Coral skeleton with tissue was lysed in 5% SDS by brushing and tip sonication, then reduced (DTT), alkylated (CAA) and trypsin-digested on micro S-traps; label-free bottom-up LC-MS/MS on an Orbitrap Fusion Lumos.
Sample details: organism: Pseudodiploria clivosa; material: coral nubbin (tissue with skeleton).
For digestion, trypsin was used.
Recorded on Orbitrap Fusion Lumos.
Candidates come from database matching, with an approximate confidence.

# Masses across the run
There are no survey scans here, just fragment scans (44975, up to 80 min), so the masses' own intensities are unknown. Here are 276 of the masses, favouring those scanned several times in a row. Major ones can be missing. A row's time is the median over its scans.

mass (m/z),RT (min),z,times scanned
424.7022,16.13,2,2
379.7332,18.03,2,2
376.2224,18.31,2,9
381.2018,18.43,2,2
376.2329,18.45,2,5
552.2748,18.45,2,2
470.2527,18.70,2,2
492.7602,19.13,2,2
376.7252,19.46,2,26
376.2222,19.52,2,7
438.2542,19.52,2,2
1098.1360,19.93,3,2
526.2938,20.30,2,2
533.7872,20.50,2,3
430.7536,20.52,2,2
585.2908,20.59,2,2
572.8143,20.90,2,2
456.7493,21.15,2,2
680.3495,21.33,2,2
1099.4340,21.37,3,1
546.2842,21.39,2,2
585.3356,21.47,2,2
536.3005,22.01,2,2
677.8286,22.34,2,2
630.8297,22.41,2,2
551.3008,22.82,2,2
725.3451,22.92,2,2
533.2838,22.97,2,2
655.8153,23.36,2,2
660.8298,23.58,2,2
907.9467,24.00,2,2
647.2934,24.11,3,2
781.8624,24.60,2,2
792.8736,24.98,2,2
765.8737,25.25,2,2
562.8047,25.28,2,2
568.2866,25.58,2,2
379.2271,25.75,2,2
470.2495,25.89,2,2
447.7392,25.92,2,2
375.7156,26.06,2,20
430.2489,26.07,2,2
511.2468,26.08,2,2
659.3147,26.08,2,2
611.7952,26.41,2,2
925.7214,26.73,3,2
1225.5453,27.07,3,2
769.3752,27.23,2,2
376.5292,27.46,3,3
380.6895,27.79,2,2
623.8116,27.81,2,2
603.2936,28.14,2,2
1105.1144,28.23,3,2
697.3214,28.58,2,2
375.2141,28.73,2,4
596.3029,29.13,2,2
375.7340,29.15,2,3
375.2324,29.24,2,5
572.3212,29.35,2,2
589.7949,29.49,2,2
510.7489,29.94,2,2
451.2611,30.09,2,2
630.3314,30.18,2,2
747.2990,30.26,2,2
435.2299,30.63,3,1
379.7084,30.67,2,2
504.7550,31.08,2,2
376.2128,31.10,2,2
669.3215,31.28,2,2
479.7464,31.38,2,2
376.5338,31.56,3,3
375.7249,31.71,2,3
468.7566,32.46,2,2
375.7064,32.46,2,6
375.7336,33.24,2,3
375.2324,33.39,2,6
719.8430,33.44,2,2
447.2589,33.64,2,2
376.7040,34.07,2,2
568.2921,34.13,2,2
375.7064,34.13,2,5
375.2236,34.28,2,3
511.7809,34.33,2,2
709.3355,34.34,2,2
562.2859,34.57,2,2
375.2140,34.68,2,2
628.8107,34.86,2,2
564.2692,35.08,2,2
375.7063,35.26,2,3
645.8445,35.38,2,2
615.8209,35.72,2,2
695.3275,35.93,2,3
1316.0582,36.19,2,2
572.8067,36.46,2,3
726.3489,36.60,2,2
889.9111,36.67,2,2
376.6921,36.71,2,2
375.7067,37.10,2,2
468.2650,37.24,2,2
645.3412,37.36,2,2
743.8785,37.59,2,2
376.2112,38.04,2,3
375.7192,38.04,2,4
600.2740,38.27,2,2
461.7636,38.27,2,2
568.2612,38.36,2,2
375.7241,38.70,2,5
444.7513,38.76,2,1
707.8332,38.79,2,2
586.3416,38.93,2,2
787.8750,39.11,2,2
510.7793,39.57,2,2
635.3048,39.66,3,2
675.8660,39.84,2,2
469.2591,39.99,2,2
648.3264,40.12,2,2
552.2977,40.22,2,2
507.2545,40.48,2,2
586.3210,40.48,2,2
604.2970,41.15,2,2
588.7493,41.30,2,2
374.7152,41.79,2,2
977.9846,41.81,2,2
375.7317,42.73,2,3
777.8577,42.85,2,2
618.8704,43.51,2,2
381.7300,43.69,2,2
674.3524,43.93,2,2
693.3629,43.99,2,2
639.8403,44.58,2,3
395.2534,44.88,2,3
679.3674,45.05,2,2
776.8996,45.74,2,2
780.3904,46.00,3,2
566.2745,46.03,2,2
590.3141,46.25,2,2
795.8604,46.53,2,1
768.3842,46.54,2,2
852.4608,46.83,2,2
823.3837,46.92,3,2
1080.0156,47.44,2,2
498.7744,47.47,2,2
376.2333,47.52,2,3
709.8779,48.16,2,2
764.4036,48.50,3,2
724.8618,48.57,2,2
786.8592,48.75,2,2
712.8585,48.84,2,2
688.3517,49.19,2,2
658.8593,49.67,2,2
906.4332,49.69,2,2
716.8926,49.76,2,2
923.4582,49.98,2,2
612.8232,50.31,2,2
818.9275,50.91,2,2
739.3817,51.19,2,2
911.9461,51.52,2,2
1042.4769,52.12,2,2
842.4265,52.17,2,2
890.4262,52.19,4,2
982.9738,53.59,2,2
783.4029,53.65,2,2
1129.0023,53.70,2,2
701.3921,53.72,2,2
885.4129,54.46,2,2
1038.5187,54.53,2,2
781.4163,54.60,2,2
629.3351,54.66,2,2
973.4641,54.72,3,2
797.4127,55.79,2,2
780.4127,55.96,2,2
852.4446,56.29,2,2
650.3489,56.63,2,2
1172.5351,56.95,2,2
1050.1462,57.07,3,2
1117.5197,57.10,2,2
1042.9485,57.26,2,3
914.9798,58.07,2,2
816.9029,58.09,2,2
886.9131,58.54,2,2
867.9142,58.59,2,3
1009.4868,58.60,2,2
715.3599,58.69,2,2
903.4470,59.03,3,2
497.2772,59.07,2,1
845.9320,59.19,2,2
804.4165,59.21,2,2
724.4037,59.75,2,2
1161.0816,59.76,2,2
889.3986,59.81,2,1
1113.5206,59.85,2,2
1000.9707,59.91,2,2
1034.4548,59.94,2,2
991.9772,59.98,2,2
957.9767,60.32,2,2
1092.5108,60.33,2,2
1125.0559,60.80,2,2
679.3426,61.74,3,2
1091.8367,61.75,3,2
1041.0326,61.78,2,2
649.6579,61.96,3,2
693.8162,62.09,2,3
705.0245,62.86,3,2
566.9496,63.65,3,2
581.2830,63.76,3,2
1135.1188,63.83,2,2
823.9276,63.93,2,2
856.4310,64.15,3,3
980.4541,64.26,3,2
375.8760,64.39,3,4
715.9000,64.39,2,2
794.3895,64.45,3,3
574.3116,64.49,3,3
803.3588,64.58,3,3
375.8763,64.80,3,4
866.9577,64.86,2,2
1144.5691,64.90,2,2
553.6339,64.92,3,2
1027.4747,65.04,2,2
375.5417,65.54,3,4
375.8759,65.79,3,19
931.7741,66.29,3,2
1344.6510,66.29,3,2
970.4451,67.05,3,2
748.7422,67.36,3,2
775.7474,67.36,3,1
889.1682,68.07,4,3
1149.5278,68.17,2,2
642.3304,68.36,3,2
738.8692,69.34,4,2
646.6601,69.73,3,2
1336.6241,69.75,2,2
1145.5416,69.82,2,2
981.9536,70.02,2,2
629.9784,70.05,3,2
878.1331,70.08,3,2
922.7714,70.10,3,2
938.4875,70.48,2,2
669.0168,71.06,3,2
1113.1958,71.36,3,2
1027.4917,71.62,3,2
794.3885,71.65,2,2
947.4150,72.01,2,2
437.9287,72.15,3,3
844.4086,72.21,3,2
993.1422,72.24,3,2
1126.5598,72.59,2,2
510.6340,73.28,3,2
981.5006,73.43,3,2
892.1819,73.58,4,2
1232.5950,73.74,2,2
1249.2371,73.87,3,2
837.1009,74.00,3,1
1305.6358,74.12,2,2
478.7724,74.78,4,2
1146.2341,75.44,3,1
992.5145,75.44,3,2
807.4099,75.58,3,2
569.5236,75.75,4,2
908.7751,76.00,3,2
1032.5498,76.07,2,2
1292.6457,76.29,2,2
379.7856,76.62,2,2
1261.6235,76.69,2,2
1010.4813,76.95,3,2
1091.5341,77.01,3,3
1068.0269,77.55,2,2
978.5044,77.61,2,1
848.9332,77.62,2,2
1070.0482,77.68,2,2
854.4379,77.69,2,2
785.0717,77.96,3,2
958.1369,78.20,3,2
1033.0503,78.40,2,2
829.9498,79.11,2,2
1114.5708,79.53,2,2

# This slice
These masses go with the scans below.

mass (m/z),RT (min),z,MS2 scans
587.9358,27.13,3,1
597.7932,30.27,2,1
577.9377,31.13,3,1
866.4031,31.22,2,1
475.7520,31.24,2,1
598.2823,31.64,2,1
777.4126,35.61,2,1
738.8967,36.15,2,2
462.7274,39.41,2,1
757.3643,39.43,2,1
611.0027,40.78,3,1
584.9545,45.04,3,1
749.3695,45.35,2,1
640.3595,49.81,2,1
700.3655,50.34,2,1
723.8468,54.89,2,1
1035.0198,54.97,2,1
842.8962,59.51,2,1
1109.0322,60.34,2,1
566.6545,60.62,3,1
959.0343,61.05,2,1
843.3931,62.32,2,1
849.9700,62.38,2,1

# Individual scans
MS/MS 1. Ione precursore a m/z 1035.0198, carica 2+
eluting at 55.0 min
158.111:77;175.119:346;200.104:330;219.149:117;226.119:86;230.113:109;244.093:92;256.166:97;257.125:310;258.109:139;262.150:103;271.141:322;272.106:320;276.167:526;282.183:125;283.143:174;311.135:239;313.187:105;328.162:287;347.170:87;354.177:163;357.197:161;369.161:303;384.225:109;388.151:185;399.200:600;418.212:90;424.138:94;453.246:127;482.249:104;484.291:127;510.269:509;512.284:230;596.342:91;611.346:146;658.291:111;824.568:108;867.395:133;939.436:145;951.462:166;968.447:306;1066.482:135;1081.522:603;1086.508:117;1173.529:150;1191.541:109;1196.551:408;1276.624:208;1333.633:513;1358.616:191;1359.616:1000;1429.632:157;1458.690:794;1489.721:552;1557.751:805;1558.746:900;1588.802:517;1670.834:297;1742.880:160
Top candidate: GAQAAIVVYDITN(+0.98)Q(+0.98)ETFAR - 85%; alternatively anything else - 15%
Interpreted peaks:
ion	m/z
y1	175.119
internal AQ	200.104
internal AAI	256.166
b3	257.125
internal AQA	271.141
b4-NH3	311.135
b4	328.162
internal QAAI	384.225
b5	399.200
a6	484.291
b6	512.284
b7	611.346
y7	867.395
y8	968.447
y9	1081.522
y10	1196.551
y11	1359.616
y12	1458.690
y13	1557.751
b15-NH3	1558.746
y14	1670.834

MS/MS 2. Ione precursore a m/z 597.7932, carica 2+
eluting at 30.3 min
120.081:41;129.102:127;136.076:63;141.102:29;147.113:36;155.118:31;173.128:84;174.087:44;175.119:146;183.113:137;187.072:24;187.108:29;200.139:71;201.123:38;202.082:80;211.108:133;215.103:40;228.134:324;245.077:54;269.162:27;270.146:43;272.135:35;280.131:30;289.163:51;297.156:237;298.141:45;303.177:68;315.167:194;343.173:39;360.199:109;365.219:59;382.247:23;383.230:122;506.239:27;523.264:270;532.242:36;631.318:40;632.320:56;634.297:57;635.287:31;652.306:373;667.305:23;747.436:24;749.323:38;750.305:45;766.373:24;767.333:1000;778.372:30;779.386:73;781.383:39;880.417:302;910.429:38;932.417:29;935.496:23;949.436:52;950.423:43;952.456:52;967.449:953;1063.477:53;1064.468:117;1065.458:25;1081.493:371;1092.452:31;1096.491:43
Top candidate: INSIDEYANR - 99%
Interpreted peaks:
ion	m/z
immonium Y	136.076
internal SI-CO	173.128
internal NS-CO	174.087
y1	175.119
internal SI-H2O	183.113
a2	200.139
internal SI	201.123
internal NS	202.082
b2-NH3	211.108
b2	228.134
internal DE	245.077
y2-NH3	272.135
y2	289.163
b3-H2O	297.156
b3-NH3	298.141
b3	315.167
y3-NH3	343.173
y3	360.199
y4-NH3	506.239
y4	523.264
y9-H2O++	532.242
y5-H2O	634.297
y5	652.306
y6-H2O	749.323
y6-NH3	750.305
y6	767.333
y7	880.417
y8-H2O	949.436
y8-NH3	950.423
y8	967.449
y9-H2O	1063.477
y9-NH3	1064.468
y9	1081.493

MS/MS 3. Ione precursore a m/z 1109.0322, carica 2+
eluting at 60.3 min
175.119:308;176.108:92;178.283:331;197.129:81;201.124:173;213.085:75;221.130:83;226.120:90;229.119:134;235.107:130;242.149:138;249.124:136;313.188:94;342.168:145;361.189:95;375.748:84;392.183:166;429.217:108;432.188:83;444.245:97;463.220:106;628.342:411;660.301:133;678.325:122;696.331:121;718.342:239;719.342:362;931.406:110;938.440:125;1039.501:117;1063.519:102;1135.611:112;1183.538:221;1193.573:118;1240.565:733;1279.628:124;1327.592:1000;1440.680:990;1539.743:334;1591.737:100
Top candidate: no confident match

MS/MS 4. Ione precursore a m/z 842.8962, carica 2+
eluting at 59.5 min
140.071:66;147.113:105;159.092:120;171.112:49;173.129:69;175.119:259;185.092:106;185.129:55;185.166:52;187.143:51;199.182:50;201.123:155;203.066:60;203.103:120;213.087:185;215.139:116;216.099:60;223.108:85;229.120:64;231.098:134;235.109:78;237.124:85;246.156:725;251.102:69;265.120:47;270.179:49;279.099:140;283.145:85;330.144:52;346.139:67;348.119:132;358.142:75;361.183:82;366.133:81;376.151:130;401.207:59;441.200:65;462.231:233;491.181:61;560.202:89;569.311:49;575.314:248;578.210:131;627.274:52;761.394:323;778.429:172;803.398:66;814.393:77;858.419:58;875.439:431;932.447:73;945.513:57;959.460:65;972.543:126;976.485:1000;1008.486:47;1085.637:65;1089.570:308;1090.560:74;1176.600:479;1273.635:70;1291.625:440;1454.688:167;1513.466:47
Top candidate: ETYN(+0.98)SLTNWLTDAR - 99%
Interpreted peaks:
ion	m/z
immonium W	159.092
internal SL-CO	173.129
y1	175.119
internal LT-CO	187.143
internal SL	201.123
internal N(+0.98)S	203.066
a2	203.103
b2-H2O	213.087
internal LT	215.139
internal TN	216.099
b2	231.098
internal TY-CO	237.124
y2	246.156
internal YN(+0.98)-CO	251.102
internal TY	265.120
internal YN(+0.98)	279.099
y3	361.183
b3-H2O	376.151
y4	462.231
b4-H2O	491.181
y5	575.314
b5-H2O	578.210
y6	761.394
y7-NH3	858.419
y7	875.439
y8-NH3	959.460
y8	976.485
y9	1089.570
y10	1176.600
y11	1291.625
y12	1454.688

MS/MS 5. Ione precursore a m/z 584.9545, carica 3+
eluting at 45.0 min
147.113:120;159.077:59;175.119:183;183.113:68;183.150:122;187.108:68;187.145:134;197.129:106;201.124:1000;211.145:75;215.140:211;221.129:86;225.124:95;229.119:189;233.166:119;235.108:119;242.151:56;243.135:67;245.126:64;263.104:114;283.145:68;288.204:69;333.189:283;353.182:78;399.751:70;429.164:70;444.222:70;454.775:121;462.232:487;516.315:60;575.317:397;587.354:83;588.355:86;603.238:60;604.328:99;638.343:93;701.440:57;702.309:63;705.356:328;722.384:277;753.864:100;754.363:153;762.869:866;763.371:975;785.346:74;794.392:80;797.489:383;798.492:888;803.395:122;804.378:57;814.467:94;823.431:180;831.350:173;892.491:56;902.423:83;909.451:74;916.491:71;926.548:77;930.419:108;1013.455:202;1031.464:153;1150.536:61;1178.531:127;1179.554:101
Top candidate: DLDSDREVTFLEASR - 99%
Interpreted peaks:
ion	m/z
internal AS	159.077
y1	175.119
a2	201.124
internal LE-CO	215.140
internal LE-H2O	225.124
b2	229.119
internal LE	243.135
y2-NH3	245.126
y3	333.189
y6-NH3++	353.182
y4-H2O	444.222
y4	462.232
y5	575.317
y10++	604.328
b6	702.309
y12++	705.356
y6	722.384
y13-H2O++	753.864
y13-NH3++	754.363
y13++	762.869
y13++ 13C	763.371
y7	823.431
b7	831.350
a8	902.423
b8	930.419
b9-H2O	1013.455
b9	1031.464
a10	1150.536
b10	1178.531

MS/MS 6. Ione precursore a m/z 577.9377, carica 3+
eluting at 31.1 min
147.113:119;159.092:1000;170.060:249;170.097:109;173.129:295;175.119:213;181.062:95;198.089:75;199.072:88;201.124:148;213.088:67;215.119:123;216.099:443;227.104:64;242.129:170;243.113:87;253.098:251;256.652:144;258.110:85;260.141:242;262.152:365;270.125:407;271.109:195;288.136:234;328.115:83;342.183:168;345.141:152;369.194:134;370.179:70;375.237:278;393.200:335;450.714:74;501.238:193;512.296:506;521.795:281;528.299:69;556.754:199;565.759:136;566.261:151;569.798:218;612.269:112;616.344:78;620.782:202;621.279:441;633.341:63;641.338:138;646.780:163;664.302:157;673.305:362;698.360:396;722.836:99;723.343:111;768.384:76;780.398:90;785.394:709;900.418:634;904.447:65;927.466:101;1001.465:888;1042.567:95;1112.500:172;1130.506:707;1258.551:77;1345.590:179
Top candidate: WTVSQETDSGEHLSR - 99%
Interpreted peaks:
ion	m/z
immonium W	159.092
internal TV-CO	173.129
y1	175.119
internal SQ-H2O	198.089
internal TV	201.124
internal SQ	216.099
y4++	256.652
internal QE	258.110
a2	260.141
y2	262.152
b2-H2O	270.125
b2	288.136
internal SQE	345.141
b3-H2O	369.194
y3	375.237
y7++	393.200
y8++	450.714
y9++	501.238
y4	512.296
y10-H2O++	556.754
y10++	565.759
y10++ 13C	566.261
y11-H2O++	620.782
y11-NH3++	621.279
y5	641.338
y12-H2O++	664.302
y12++	673.305
y6	698.360
y13++	722.836
y13++ 13C	723.343
y7	785.394
y8	900.418
y9	1001.465
y10-H2O	1112.500
y10	1130.506

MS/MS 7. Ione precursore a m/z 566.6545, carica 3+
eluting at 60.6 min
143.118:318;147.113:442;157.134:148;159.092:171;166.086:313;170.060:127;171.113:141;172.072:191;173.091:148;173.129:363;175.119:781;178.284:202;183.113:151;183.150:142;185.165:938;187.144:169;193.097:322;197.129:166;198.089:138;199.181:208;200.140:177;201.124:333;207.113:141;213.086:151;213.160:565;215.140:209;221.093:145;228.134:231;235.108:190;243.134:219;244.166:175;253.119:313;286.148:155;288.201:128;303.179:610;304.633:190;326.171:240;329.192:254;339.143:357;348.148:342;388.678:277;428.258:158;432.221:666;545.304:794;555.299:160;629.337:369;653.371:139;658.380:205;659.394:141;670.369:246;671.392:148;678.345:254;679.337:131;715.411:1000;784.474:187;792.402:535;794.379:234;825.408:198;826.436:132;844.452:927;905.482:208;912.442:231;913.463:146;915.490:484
Top candidate: VLETINLAEGLIEQR - 99%
Interpreted peaks:
ion	m/z
internal GL-CO	143.118
internal GL	171.113
y1	175.119
a2	185.165
internal TI-CO	187.144
internal TI-H2O	197.129
internal IN-CO	200.140
b2	213.160
internal TI	215.140
internal IN	228.134
internal LE	243.134
y2-NH3	286.148
y2	303.179
y3	432.221
y4	545.304
y6	715.411
y7-H2O	826.436
y7	844.452
y8	915.490

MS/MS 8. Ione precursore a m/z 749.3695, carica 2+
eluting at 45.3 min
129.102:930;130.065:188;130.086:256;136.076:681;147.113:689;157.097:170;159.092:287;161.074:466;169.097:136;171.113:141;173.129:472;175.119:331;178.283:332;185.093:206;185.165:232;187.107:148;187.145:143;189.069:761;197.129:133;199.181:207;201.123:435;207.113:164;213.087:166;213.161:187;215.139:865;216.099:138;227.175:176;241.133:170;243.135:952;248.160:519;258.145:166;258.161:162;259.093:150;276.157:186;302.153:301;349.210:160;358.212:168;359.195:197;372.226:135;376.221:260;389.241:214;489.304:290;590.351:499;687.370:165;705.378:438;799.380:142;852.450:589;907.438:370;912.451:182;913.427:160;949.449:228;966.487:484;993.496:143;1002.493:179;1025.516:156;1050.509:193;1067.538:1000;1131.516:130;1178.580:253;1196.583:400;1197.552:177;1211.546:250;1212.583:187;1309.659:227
Top candidate: GMLETNFN(+0.98)TLQTK - 99%
Interpreted peaks:
ion	m/z
y1-H2O	129.102
y1-NH3	130.086
y1	147.113
a2	161.074
internal TL-CO	187.145
b2	189.069
internal TL-H2O	197.129
internal TL	215.139
internal TN	216.099
internal LE	243.135
y2	248.160
b3	302.153
y3-H2O	358.212
y3-NH3	359.195
y3	376.221
y4	489.304
y5	590.351
y6-H2O	687.370
y6	705.378
y7	852.450
y8	966.487
y9-NH3	1050.509
y9	1067.538
y10-H2O	1178.580
y10	1196.583
y11	1309.659

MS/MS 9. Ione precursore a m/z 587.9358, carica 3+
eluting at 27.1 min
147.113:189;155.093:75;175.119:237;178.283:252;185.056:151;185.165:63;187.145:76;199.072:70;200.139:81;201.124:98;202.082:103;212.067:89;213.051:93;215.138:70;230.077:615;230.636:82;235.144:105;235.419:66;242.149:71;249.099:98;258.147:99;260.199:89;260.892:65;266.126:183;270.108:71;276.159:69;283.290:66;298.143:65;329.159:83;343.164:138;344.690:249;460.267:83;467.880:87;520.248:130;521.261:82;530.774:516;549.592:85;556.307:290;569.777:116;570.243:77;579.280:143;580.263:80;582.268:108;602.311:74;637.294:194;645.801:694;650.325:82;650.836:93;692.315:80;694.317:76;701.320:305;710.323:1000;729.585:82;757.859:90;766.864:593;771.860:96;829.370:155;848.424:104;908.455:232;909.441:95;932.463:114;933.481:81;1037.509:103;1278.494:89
Top candidate: DNLEDDKEDLDRER - 95%
Interpreted peaks:
ion	m/z
y1	175.119
a2	202.082
b2-H2O	212.067
b2-NH3	213.051
b2	230.077
y3++	230.636
internal KE	258.147
b3	343.164
y5++	344.690
y3	460.267
y8++	530.774
y13+++	549.592
y9-H2O++	579.280
y10-NH3++	637.294
y10++	645.801
y11-H2O++	701.320
y11++	710.323
y12-H2O++	757.859
y12++	766.864

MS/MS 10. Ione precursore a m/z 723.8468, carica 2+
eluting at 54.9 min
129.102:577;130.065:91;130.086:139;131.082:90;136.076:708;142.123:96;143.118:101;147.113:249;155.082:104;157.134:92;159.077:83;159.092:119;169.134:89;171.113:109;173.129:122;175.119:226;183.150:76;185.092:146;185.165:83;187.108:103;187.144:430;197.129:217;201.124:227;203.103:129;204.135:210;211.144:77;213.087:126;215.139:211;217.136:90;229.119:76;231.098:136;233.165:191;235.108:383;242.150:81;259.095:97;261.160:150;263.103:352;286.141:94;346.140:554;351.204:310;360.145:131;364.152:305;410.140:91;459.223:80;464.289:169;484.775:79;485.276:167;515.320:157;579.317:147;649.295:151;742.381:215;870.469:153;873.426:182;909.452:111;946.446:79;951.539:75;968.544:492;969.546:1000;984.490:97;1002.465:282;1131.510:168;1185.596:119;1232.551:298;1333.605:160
Top candidate: ITTEEMYDIFGK - 99%
Interpreted peaks:
ion	m/z
y1-H2O	129.102
y1-NH3	130.086
immonium Y	136.076
y1	147.113
y2-NH3	187.108
a2	187.144
b2-H2O	197.129
y2	204.135
b2	215.139
y3	351.204
internal TEE	360.145
internal MYD	410.140
y4	464.289
y5	579.317
y6	742.381
y7	873.426
y8	1002.465
y9	1131.510
y10	1232.551
y11	1333.605

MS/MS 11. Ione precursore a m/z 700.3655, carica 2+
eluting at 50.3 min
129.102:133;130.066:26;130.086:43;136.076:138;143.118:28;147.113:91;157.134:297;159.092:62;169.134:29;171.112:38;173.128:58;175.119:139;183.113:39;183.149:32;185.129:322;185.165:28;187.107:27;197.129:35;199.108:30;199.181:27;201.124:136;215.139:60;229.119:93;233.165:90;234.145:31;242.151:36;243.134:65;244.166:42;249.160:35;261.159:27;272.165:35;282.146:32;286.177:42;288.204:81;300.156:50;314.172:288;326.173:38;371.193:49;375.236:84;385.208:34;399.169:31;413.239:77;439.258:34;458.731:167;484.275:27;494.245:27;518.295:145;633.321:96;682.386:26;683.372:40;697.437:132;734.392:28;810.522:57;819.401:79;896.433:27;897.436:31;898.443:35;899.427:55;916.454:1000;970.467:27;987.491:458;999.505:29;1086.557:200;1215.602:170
Top candidate: AIEVAPWDTELR - 99%
Interpreted peaks:
ion	m/z
internal VA-CO	143.118
a2	157.134
immonium W	159.092
internal VA	171.112
y1	175.119
b2	185.129
internal EV-CO	201.124
internal IE-CO	215.139
internal EV	229.119
internal IE	243.134
internal EVA-H2O	282.146
a3	286.177
y2	288.204
internal EVA	300.156
b3	314.172
internal PWD	399.169
b4	413.239
y7++	458.731
b5	484.275
y8++	494.245
y4	518.295
y5	633.321
y6	819.401
y7-H2O	898.443
y7-NH3	899.427
y7	916.454
y8-NH3	970.467
y8	987.491
y9	1086.557
y10	1215.602

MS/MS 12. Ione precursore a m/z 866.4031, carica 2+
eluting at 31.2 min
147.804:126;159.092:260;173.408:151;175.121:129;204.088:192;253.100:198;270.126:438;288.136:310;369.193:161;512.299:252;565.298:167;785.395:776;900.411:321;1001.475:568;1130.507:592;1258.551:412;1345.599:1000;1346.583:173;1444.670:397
The same neutral mass as scan 6, in a different charge state and at about the same time. The peaks in common include that scan's b2, y1, y4, y7, y8, y9 and y10.
Top candidate: WTVSQETDSGEHLSR - 99%
Interpreted peaks:
ion	m/z
immonium W	159.092
y1	175.121
b2-H2O	270.126
b2	288.136
b3-H2O	369.193
y4	512.299
y7	785.395
y8	900.411
y9	1001.475
y10	1130.507
y11	1258.551
y12	1345.599
y13	1444.670

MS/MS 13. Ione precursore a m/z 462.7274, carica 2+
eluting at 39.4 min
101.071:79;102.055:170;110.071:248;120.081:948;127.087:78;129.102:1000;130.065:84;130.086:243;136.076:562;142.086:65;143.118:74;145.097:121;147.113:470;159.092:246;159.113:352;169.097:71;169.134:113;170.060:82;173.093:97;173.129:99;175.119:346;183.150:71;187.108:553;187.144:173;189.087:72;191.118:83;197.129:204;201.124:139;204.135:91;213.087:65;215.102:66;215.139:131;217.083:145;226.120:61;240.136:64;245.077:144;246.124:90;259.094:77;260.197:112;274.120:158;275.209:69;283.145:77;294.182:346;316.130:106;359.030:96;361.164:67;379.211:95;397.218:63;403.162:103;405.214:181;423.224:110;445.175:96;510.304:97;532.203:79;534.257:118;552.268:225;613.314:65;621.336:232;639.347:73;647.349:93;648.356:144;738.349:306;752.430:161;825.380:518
Top candidate: VSWEEFK - 99%
Interpreted peaks:
ion	m/z
immonium E	102.055
immonium F	120.081
y1-H2O	129.102
y1-NH3	130.086
y1	147.113
immonium W	159.092
a2	159.113
b2-H2O	169.097
b2	187.108
internal SW-CO	246.124
internal EE	259.094
internal SW	274.120
y2	294.182
internal WE	316.130
y5-NH3++	361.164
internal SWE	403.162
y3-H2O	405.214
y3	423.224
internal WEE	445.175
internal SWEE	532.203
y4-H2O	534.257
y4	552.268
y5	738.349
y6	825.380

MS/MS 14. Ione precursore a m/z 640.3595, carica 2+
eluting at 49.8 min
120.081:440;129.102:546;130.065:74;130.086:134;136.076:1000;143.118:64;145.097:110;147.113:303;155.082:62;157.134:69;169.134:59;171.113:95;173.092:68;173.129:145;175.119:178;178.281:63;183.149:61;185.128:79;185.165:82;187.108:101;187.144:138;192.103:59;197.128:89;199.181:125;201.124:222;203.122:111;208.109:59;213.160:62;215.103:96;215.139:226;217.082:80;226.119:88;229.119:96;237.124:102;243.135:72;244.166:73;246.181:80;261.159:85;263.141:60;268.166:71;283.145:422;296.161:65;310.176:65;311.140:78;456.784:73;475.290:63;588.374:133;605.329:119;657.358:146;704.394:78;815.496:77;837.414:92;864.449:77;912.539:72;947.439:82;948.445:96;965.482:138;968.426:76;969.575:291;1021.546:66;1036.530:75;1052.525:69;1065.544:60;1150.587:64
Top candidate: YFGPNLLQTVK - 99%
Interpreted peaks:
ion	m/z
immonium F	120.081
y1-H2O	129.102
y1-NH3	130.086
immonium Y	136.076
y1	147.113
y2	246.181
a2	283.145
b2	311.140
y8++	456.784
y4	475.290
y5	588.374
y7	815.496
y8	912.539
y9	969.575

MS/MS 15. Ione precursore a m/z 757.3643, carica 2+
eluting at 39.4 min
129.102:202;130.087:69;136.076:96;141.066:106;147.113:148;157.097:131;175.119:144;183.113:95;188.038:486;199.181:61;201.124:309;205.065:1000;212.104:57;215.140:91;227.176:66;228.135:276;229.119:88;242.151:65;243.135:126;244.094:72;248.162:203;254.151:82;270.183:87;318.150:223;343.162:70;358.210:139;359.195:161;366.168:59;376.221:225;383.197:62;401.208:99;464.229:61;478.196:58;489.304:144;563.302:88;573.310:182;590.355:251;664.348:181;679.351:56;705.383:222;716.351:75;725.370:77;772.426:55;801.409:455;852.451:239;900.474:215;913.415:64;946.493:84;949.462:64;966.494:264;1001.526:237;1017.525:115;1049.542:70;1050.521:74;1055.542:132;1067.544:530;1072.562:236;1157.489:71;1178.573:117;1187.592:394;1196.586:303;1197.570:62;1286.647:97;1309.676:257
Compared with scan 8, the neutral mass is about 15.99 Da heavier. The peaks in common include that scan's y4, y5, y6, y7, y8, y9, y10 and y11. Moved by the same mass: scan 8's b2 to 205.065, b3 to 318.150.
Top candidate: GM(+15.99)LETNFN(+0.98)TLQTK - 99%
Interpreted peaks:
ion	m/z
y1-H2O	129.102
y1-NH3	130.087
b2-CH4SO	141.066
y1	147.113
b2	205.065
internal TL	215.140
internal LQ	242.151
internal LE	243.135
y2	248.162
b3-CH4SO	254.151
b3	318.150
y3-H2O	358.210
y3-NH3	359.195
y3	376.221
b4-CH4SO	383.197
internal TNFN(+0.98)	478.196
y4	489.304
y5	590.355
y6	705.383
precursor-CH4SO++	725.370
y7	852.451
y8-NH3	949.462
y8	966.494
y9-NH3	1050.521
y9	1067.544
y10-H2O	1178.573
y10	1196.586
y11	1309.676

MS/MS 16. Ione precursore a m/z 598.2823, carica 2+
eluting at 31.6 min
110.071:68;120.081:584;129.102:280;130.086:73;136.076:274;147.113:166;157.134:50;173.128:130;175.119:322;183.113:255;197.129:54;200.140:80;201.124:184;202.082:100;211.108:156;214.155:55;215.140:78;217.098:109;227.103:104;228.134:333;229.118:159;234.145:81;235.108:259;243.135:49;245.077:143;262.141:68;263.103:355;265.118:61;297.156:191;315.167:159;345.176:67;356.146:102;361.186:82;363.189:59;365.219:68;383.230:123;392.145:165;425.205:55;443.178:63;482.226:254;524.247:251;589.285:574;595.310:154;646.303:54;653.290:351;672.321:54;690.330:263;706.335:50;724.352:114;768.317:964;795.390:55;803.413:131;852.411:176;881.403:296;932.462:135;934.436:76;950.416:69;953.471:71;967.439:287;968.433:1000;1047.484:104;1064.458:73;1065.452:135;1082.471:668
Relative to scan 2, this peptide measures about 0.98 Da heavier. The peaks in common include scan 2's b2, b3 and y1. Moved by the same mass: that scan's y3 to 361.186, y4 to 524.247, y5 to 653.290, y6 to 768.317, y7 to 881.403.
Top candidate: INSIDEYAN(+0.98)R - 98%
Interpreted peaks:
ion	m/z
immonium Y	136.076
internal SI-CO	173.128
y1	175.119
internal SI-H2O	183.113
a2	200.140
internal SI	201.124
internal NS	202.082
b2-NH3	211.108
b2	228.134
internal ID	229.118
internal YA	235.108
internal DE	245.077
b3-H2O	297.156
b3	315.167
y3	361.186
y4	524.247
precursor-H2O++	589.285
y5	653.290
b6	672.321
y6	768.317
y7	881.403
y8-H2O	950.416
y8	968.433
y9-H2O	1064.458
y9-NH3	1065.452
y9	1082.471

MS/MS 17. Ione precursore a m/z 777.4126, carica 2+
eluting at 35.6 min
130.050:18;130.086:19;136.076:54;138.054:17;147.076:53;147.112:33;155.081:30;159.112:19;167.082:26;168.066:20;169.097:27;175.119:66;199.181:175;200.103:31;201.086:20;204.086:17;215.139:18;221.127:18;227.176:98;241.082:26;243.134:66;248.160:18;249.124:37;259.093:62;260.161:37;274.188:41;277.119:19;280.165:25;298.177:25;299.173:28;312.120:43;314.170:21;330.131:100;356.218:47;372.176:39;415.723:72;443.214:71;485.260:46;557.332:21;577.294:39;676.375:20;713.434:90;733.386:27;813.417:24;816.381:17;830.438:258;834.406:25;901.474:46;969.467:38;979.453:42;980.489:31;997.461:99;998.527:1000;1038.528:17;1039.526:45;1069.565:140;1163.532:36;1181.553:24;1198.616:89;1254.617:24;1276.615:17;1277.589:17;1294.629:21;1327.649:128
Top candidate: IIEEAPAPGVSSEVR - 99%
Interpreted peaks:
ion	m/z
internal PG	155.081
internal AP	169.097
y1	175.119
a2	199.181
internal EA	201.086
internal IE-CO	215.139
b2	227.176
internal EE-H2O	241.082
internal IE	243.134
internal EE	259.093
y2	274.188
internal EEA-H2O	312.120
internal EEA	330.131
b3	356.218
internal IEE	372.176
y8++	415.723
internal IEEA	443.214
b4	485.260
y5	577.294
y7	733.386
y8-NH3	813.417
y8	830.438
y9	901.474
y10	998.527
y11	1069.565
y12	1198.616
y13	1327.649

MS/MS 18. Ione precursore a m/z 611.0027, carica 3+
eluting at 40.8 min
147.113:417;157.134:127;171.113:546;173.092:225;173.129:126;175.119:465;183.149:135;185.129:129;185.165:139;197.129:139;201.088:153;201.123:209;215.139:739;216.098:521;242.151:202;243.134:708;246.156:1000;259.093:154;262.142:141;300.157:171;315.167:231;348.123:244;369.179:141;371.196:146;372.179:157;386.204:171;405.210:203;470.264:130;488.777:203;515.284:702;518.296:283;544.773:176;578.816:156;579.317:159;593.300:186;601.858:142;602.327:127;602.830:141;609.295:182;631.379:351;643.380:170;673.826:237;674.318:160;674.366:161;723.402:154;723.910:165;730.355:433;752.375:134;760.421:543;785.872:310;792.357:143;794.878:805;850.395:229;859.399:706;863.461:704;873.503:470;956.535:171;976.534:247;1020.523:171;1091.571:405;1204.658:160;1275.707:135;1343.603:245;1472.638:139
Top candidate: VASQVAALDIGYKPGVDK - 99%
Interpreted peaks:
ion	m/z
y1	147.113
b2	171.113
internal VAA	242.151
y2	262.142
internal ALD	300.157
internal SQV	315.167
b4-NH3	369.179
b4	386.204
y9++	488.777
y5	515.284
y11++	602.830
y6	643.380
y14++	723.402
y14++ 13C	723.910
y8	863.461
y9	976.534
y10	1091.571
y11	1204.658
y12	1275.707

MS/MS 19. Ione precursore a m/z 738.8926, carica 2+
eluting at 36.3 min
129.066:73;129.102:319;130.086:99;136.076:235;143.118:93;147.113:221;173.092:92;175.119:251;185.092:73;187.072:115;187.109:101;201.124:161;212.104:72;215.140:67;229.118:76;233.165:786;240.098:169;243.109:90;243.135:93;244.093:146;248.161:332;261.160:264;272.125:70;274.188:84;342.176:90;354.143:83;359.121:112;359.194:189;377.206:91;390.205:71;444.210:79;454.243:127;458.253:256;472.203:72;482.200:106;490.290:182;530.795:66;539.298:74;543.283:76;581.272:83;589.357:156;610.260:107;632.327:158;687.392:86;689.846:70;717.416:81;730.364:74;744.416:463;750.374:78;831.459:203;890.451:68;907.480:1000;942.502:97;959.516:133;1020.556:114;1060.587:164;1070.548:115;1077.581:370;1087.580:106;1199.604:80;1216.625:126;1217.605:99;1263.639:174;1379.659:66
Top candidate: FLEQQNQVLQ(+0.98)TK - 90%; alternatively FLEQQNQVLETK - 5%
Interpreted peaks for the first candidate:
ion	m/z
y1-H2O	129.102
y1-NH3	130.086
y1	147.113
a2	233.165
y2	248.161
b2	261.160
internal NQV	342.176
y3-H2O	359.194
y3	377.206
b3	390.205
y4	490.290
y5	589.357
y6	717.416
y7	831.459
y8-NH3	942.502
y8	959.516
y9-NH3	1070.548
y9	1087.580
y10-NH3	1199.604
y10	1216.625

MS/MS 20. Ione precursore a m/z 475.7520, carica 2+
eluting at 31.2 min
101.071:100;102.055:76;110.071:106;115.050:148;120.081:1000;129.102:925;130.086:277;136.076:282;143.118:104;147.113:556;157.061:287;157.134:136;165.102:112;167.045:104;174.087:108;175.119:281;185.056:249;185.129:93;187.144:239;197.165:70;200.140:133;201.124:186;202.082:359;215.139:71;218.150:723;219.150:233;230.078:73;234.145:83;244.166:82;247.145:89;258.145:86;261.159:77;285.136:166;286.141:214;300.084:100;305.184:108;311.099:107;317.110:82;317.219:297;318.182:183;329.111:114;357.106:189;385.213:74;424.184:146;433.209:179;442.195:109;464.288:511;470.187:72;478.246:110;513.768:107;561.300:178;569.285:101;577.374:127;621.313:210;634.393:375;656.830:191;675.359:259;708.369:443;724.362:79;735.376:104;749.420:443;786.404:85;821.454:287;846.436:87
Top candidate: SNDGLFVAK - 99%
Interpreted peaks:
ion	m/z
immonium F	120.081
y1-H2O	129.102
y1-NH3	130.086
y1	147.113
a2	174.087
b2-NH3	185.056
y2-H2O	200.140
y2-NH3	201.124
b2	202.082
y2	218.150
internal FV-CO	219.150
internal ND	230.078
internal FV	247.145
internal LF	261.159
internal DGL	286.141
b3-NH3	300.084
b3	317.110
y3	317.219
internal GLF	318.182
b4-NH3	357.106
internal DGLF	433.209
y4	464.288
b5-NH3	470.187
y5	577.374
y6	634.393
y7	749.420
y8-NH3	846.436

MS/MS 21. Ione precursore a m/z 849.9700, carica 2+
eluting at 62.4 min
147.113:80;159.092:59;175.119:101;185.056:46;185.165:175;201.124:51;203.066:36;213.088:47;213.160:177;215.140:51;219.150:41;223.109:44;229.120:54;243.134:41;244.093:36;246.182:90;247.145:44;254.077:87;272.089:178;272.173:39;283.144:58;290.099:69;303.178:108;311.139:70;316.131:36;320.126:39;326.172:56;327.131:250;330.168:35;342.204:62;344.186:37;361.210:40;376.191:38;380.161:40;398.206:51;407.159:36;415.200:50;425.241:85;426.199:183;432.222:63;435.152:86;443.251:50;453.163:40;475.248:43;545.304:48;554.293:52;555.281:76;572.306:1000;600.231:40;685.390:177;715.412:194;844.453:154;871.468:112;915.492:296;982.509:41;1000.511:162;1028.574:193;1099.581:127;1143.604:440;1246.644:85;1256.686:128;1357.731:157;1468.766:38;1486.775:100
Relative to scan 7, this peptide measures about 0.98 Da heavier. Shared peaks include scan 7's b2, y1, y2, y3, y4, y6, y7 and y8.
Top candidate: VLETIN(+0.98)LAEGLIEQR - 99%
Interpreted peaks:
ion	m/z
y1	175.119
a2	185.165
internal IN(+0.98)-CO	201.124
b2	213.160
internal TI	215.140
internal IN(+0.98)	229.120
internal LE	243.134
y2	303.178
internal LET-H2O	326.172
internal TIN(+0.98)	330.168
b3	342.204
internal LET	344.186
b4-H2O	425.241
y3	432.222
b4	443.251
y4	545.304
y10++	572.306
y6	715.412
y7	844.453
y8	915.492
y9	1028.574
y10	1143.604
y11	1256.686
y12	1357.731
y13-H2O	1468.766
y13	1486.775

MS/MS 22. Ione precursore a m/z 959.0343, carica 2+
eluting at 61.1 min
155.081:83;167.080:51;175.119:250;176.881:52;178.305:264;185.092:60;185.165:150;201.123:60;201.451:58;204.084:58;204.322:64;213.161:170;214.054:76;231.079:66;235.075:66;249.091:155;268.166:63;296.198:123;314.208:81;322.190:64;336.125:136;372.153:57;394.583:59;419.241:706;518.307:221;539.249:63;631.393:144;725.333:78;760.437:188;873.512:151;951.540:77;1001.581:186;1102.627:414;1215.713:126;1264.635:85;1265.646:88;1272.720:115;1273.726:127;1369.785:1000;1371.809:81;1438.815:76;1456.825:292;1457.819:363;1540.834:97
Top candidate: VLTM(+15.99)SPGLTQLEIVPFR - 99%
Interpreted peaks:
ion	m/z
internal PG	155.081
internal SP-H2O	167.080
y1	175.119
internal SP	185.092
a2	185.165
b2	213.161
internal TM(+15.99)-H2O	231.079
internal M(+15.99)S	235.075
internal TM(+15.99)	249.091
internal PGL	268.166
b3-H2O	296.198
b3	314.208
y2	322.190
internal TM(+15.99)S	336.125
y3	419.241
y4	518.307
y5	631.393
y6	760.437
y8	1001.581
y9	1102.627
y10	1215.713
y12	1369.785
y13-H2O	1438.815
y13	1456.825
y13 13C	1457.819

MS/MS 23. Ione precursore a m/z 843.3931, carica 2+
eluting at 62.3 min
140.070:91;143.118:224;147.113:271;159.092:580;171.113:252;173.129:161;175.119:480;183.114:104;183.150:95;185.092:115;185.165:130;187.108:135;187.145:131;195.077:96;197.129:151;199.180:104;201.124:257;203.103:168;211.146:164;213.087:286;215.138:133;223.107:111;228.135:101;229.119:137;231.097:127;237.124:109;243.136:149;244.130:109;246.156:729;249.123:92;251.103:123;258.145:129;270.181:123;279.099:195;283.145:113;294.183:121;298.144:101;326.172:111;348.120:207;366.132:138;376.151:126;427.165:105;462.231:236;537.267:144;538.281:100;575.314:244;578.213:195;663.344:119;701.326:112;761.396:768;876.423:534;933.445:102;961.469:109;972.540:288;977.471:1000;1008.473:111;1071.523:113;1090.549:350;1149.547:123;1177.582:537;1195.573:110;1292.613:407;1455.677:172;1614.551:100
Against scan 4, this peptide measures about 0.99 Da heavier. Shared peaks include scan 4's b2, y1, y2, y4, y5 and y6. Shifted by that mass: scan 4's y7 to 876.423, y8 to 977.471, y9 to 1090.549, y10 to 1177.582, y11 to 1292.613.
Top candidate: ETYN(+0.98)SLTN(+0.98)WLTDAR - 99%
Interpreted peaks:
ion	m/z
immonium W	159.092
internal SL-CO	173.129
y1	175.119
internal SL-H2O	183.114
internal LT-CO	187.145
internal LT-H2O	197.129
internal SL	201.124
a2	203.103
b2-H2O	213.087
internal LT	215.138
b2	231.097
y2	246.156
internal YN(+0.98)-CO	251.103
internal YN(+0.98)	279.099
internal YN(+0.98)S-H2O	348.120
internal YN(+0.98)S	366.132
b3-H2O	376.151
y4	462.231
y9-NH3++	537.267
y5	575.314
b5-H2O	578.213
y6	761.396
y7	876.423
y8	977.471
y9	1090.549
y10	1177.582
y11	1292.613
y12	1455.677

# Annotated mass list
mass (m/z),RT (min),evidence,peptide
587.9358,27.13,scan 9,DNLEDDKEDLDRER
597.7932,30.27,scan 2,INSIDEYANR
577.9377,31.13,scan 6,WTVSQETDSGEHLSR
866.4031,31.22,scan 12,WTVSQETDSGEHLSR
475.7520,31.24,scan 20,SNDGLFVAK
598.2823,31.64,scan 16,INSIDEYAN(+0.98)R
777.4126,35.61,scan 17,IIEEAPAPGVSSEVR
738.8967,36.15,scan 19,FLEQQNQVLQ(+0.98)TK
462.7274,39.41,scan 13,VSWEEFK
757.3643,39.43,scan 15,GM(+15.99)LETNFN(+0.98)TLQTK
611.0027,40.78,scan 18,VASQVAALDIGYKPGVDK
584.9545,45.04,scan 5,DLDSDREVTFLEASR
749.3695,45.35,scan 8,GMLETNFN(+0.98)TLQTK
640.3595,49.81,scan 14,YFGPNLLQTVK
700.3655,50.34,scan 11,AIEVAPWDTELR
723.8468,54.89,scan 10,ITTEEMYDIFGK
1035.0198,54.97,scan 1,GAQAAIVVYDITN(+0.98)Q(+0.98)ETFAR
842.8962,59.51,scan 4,ETYN(+0.98)SLTNWLTDAR
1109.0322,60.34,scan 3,unlabelled
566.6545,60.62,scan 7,VLETINLAEGLIEQR
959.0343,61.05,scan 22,VLTM(+15.99)SPGLTQLEIVPFR
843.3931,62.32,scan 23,ETYN(+0.98)SLTN(+0.98)WLTDAR
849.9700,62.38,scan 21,VLETIN(+0.98)LAEGLIEQR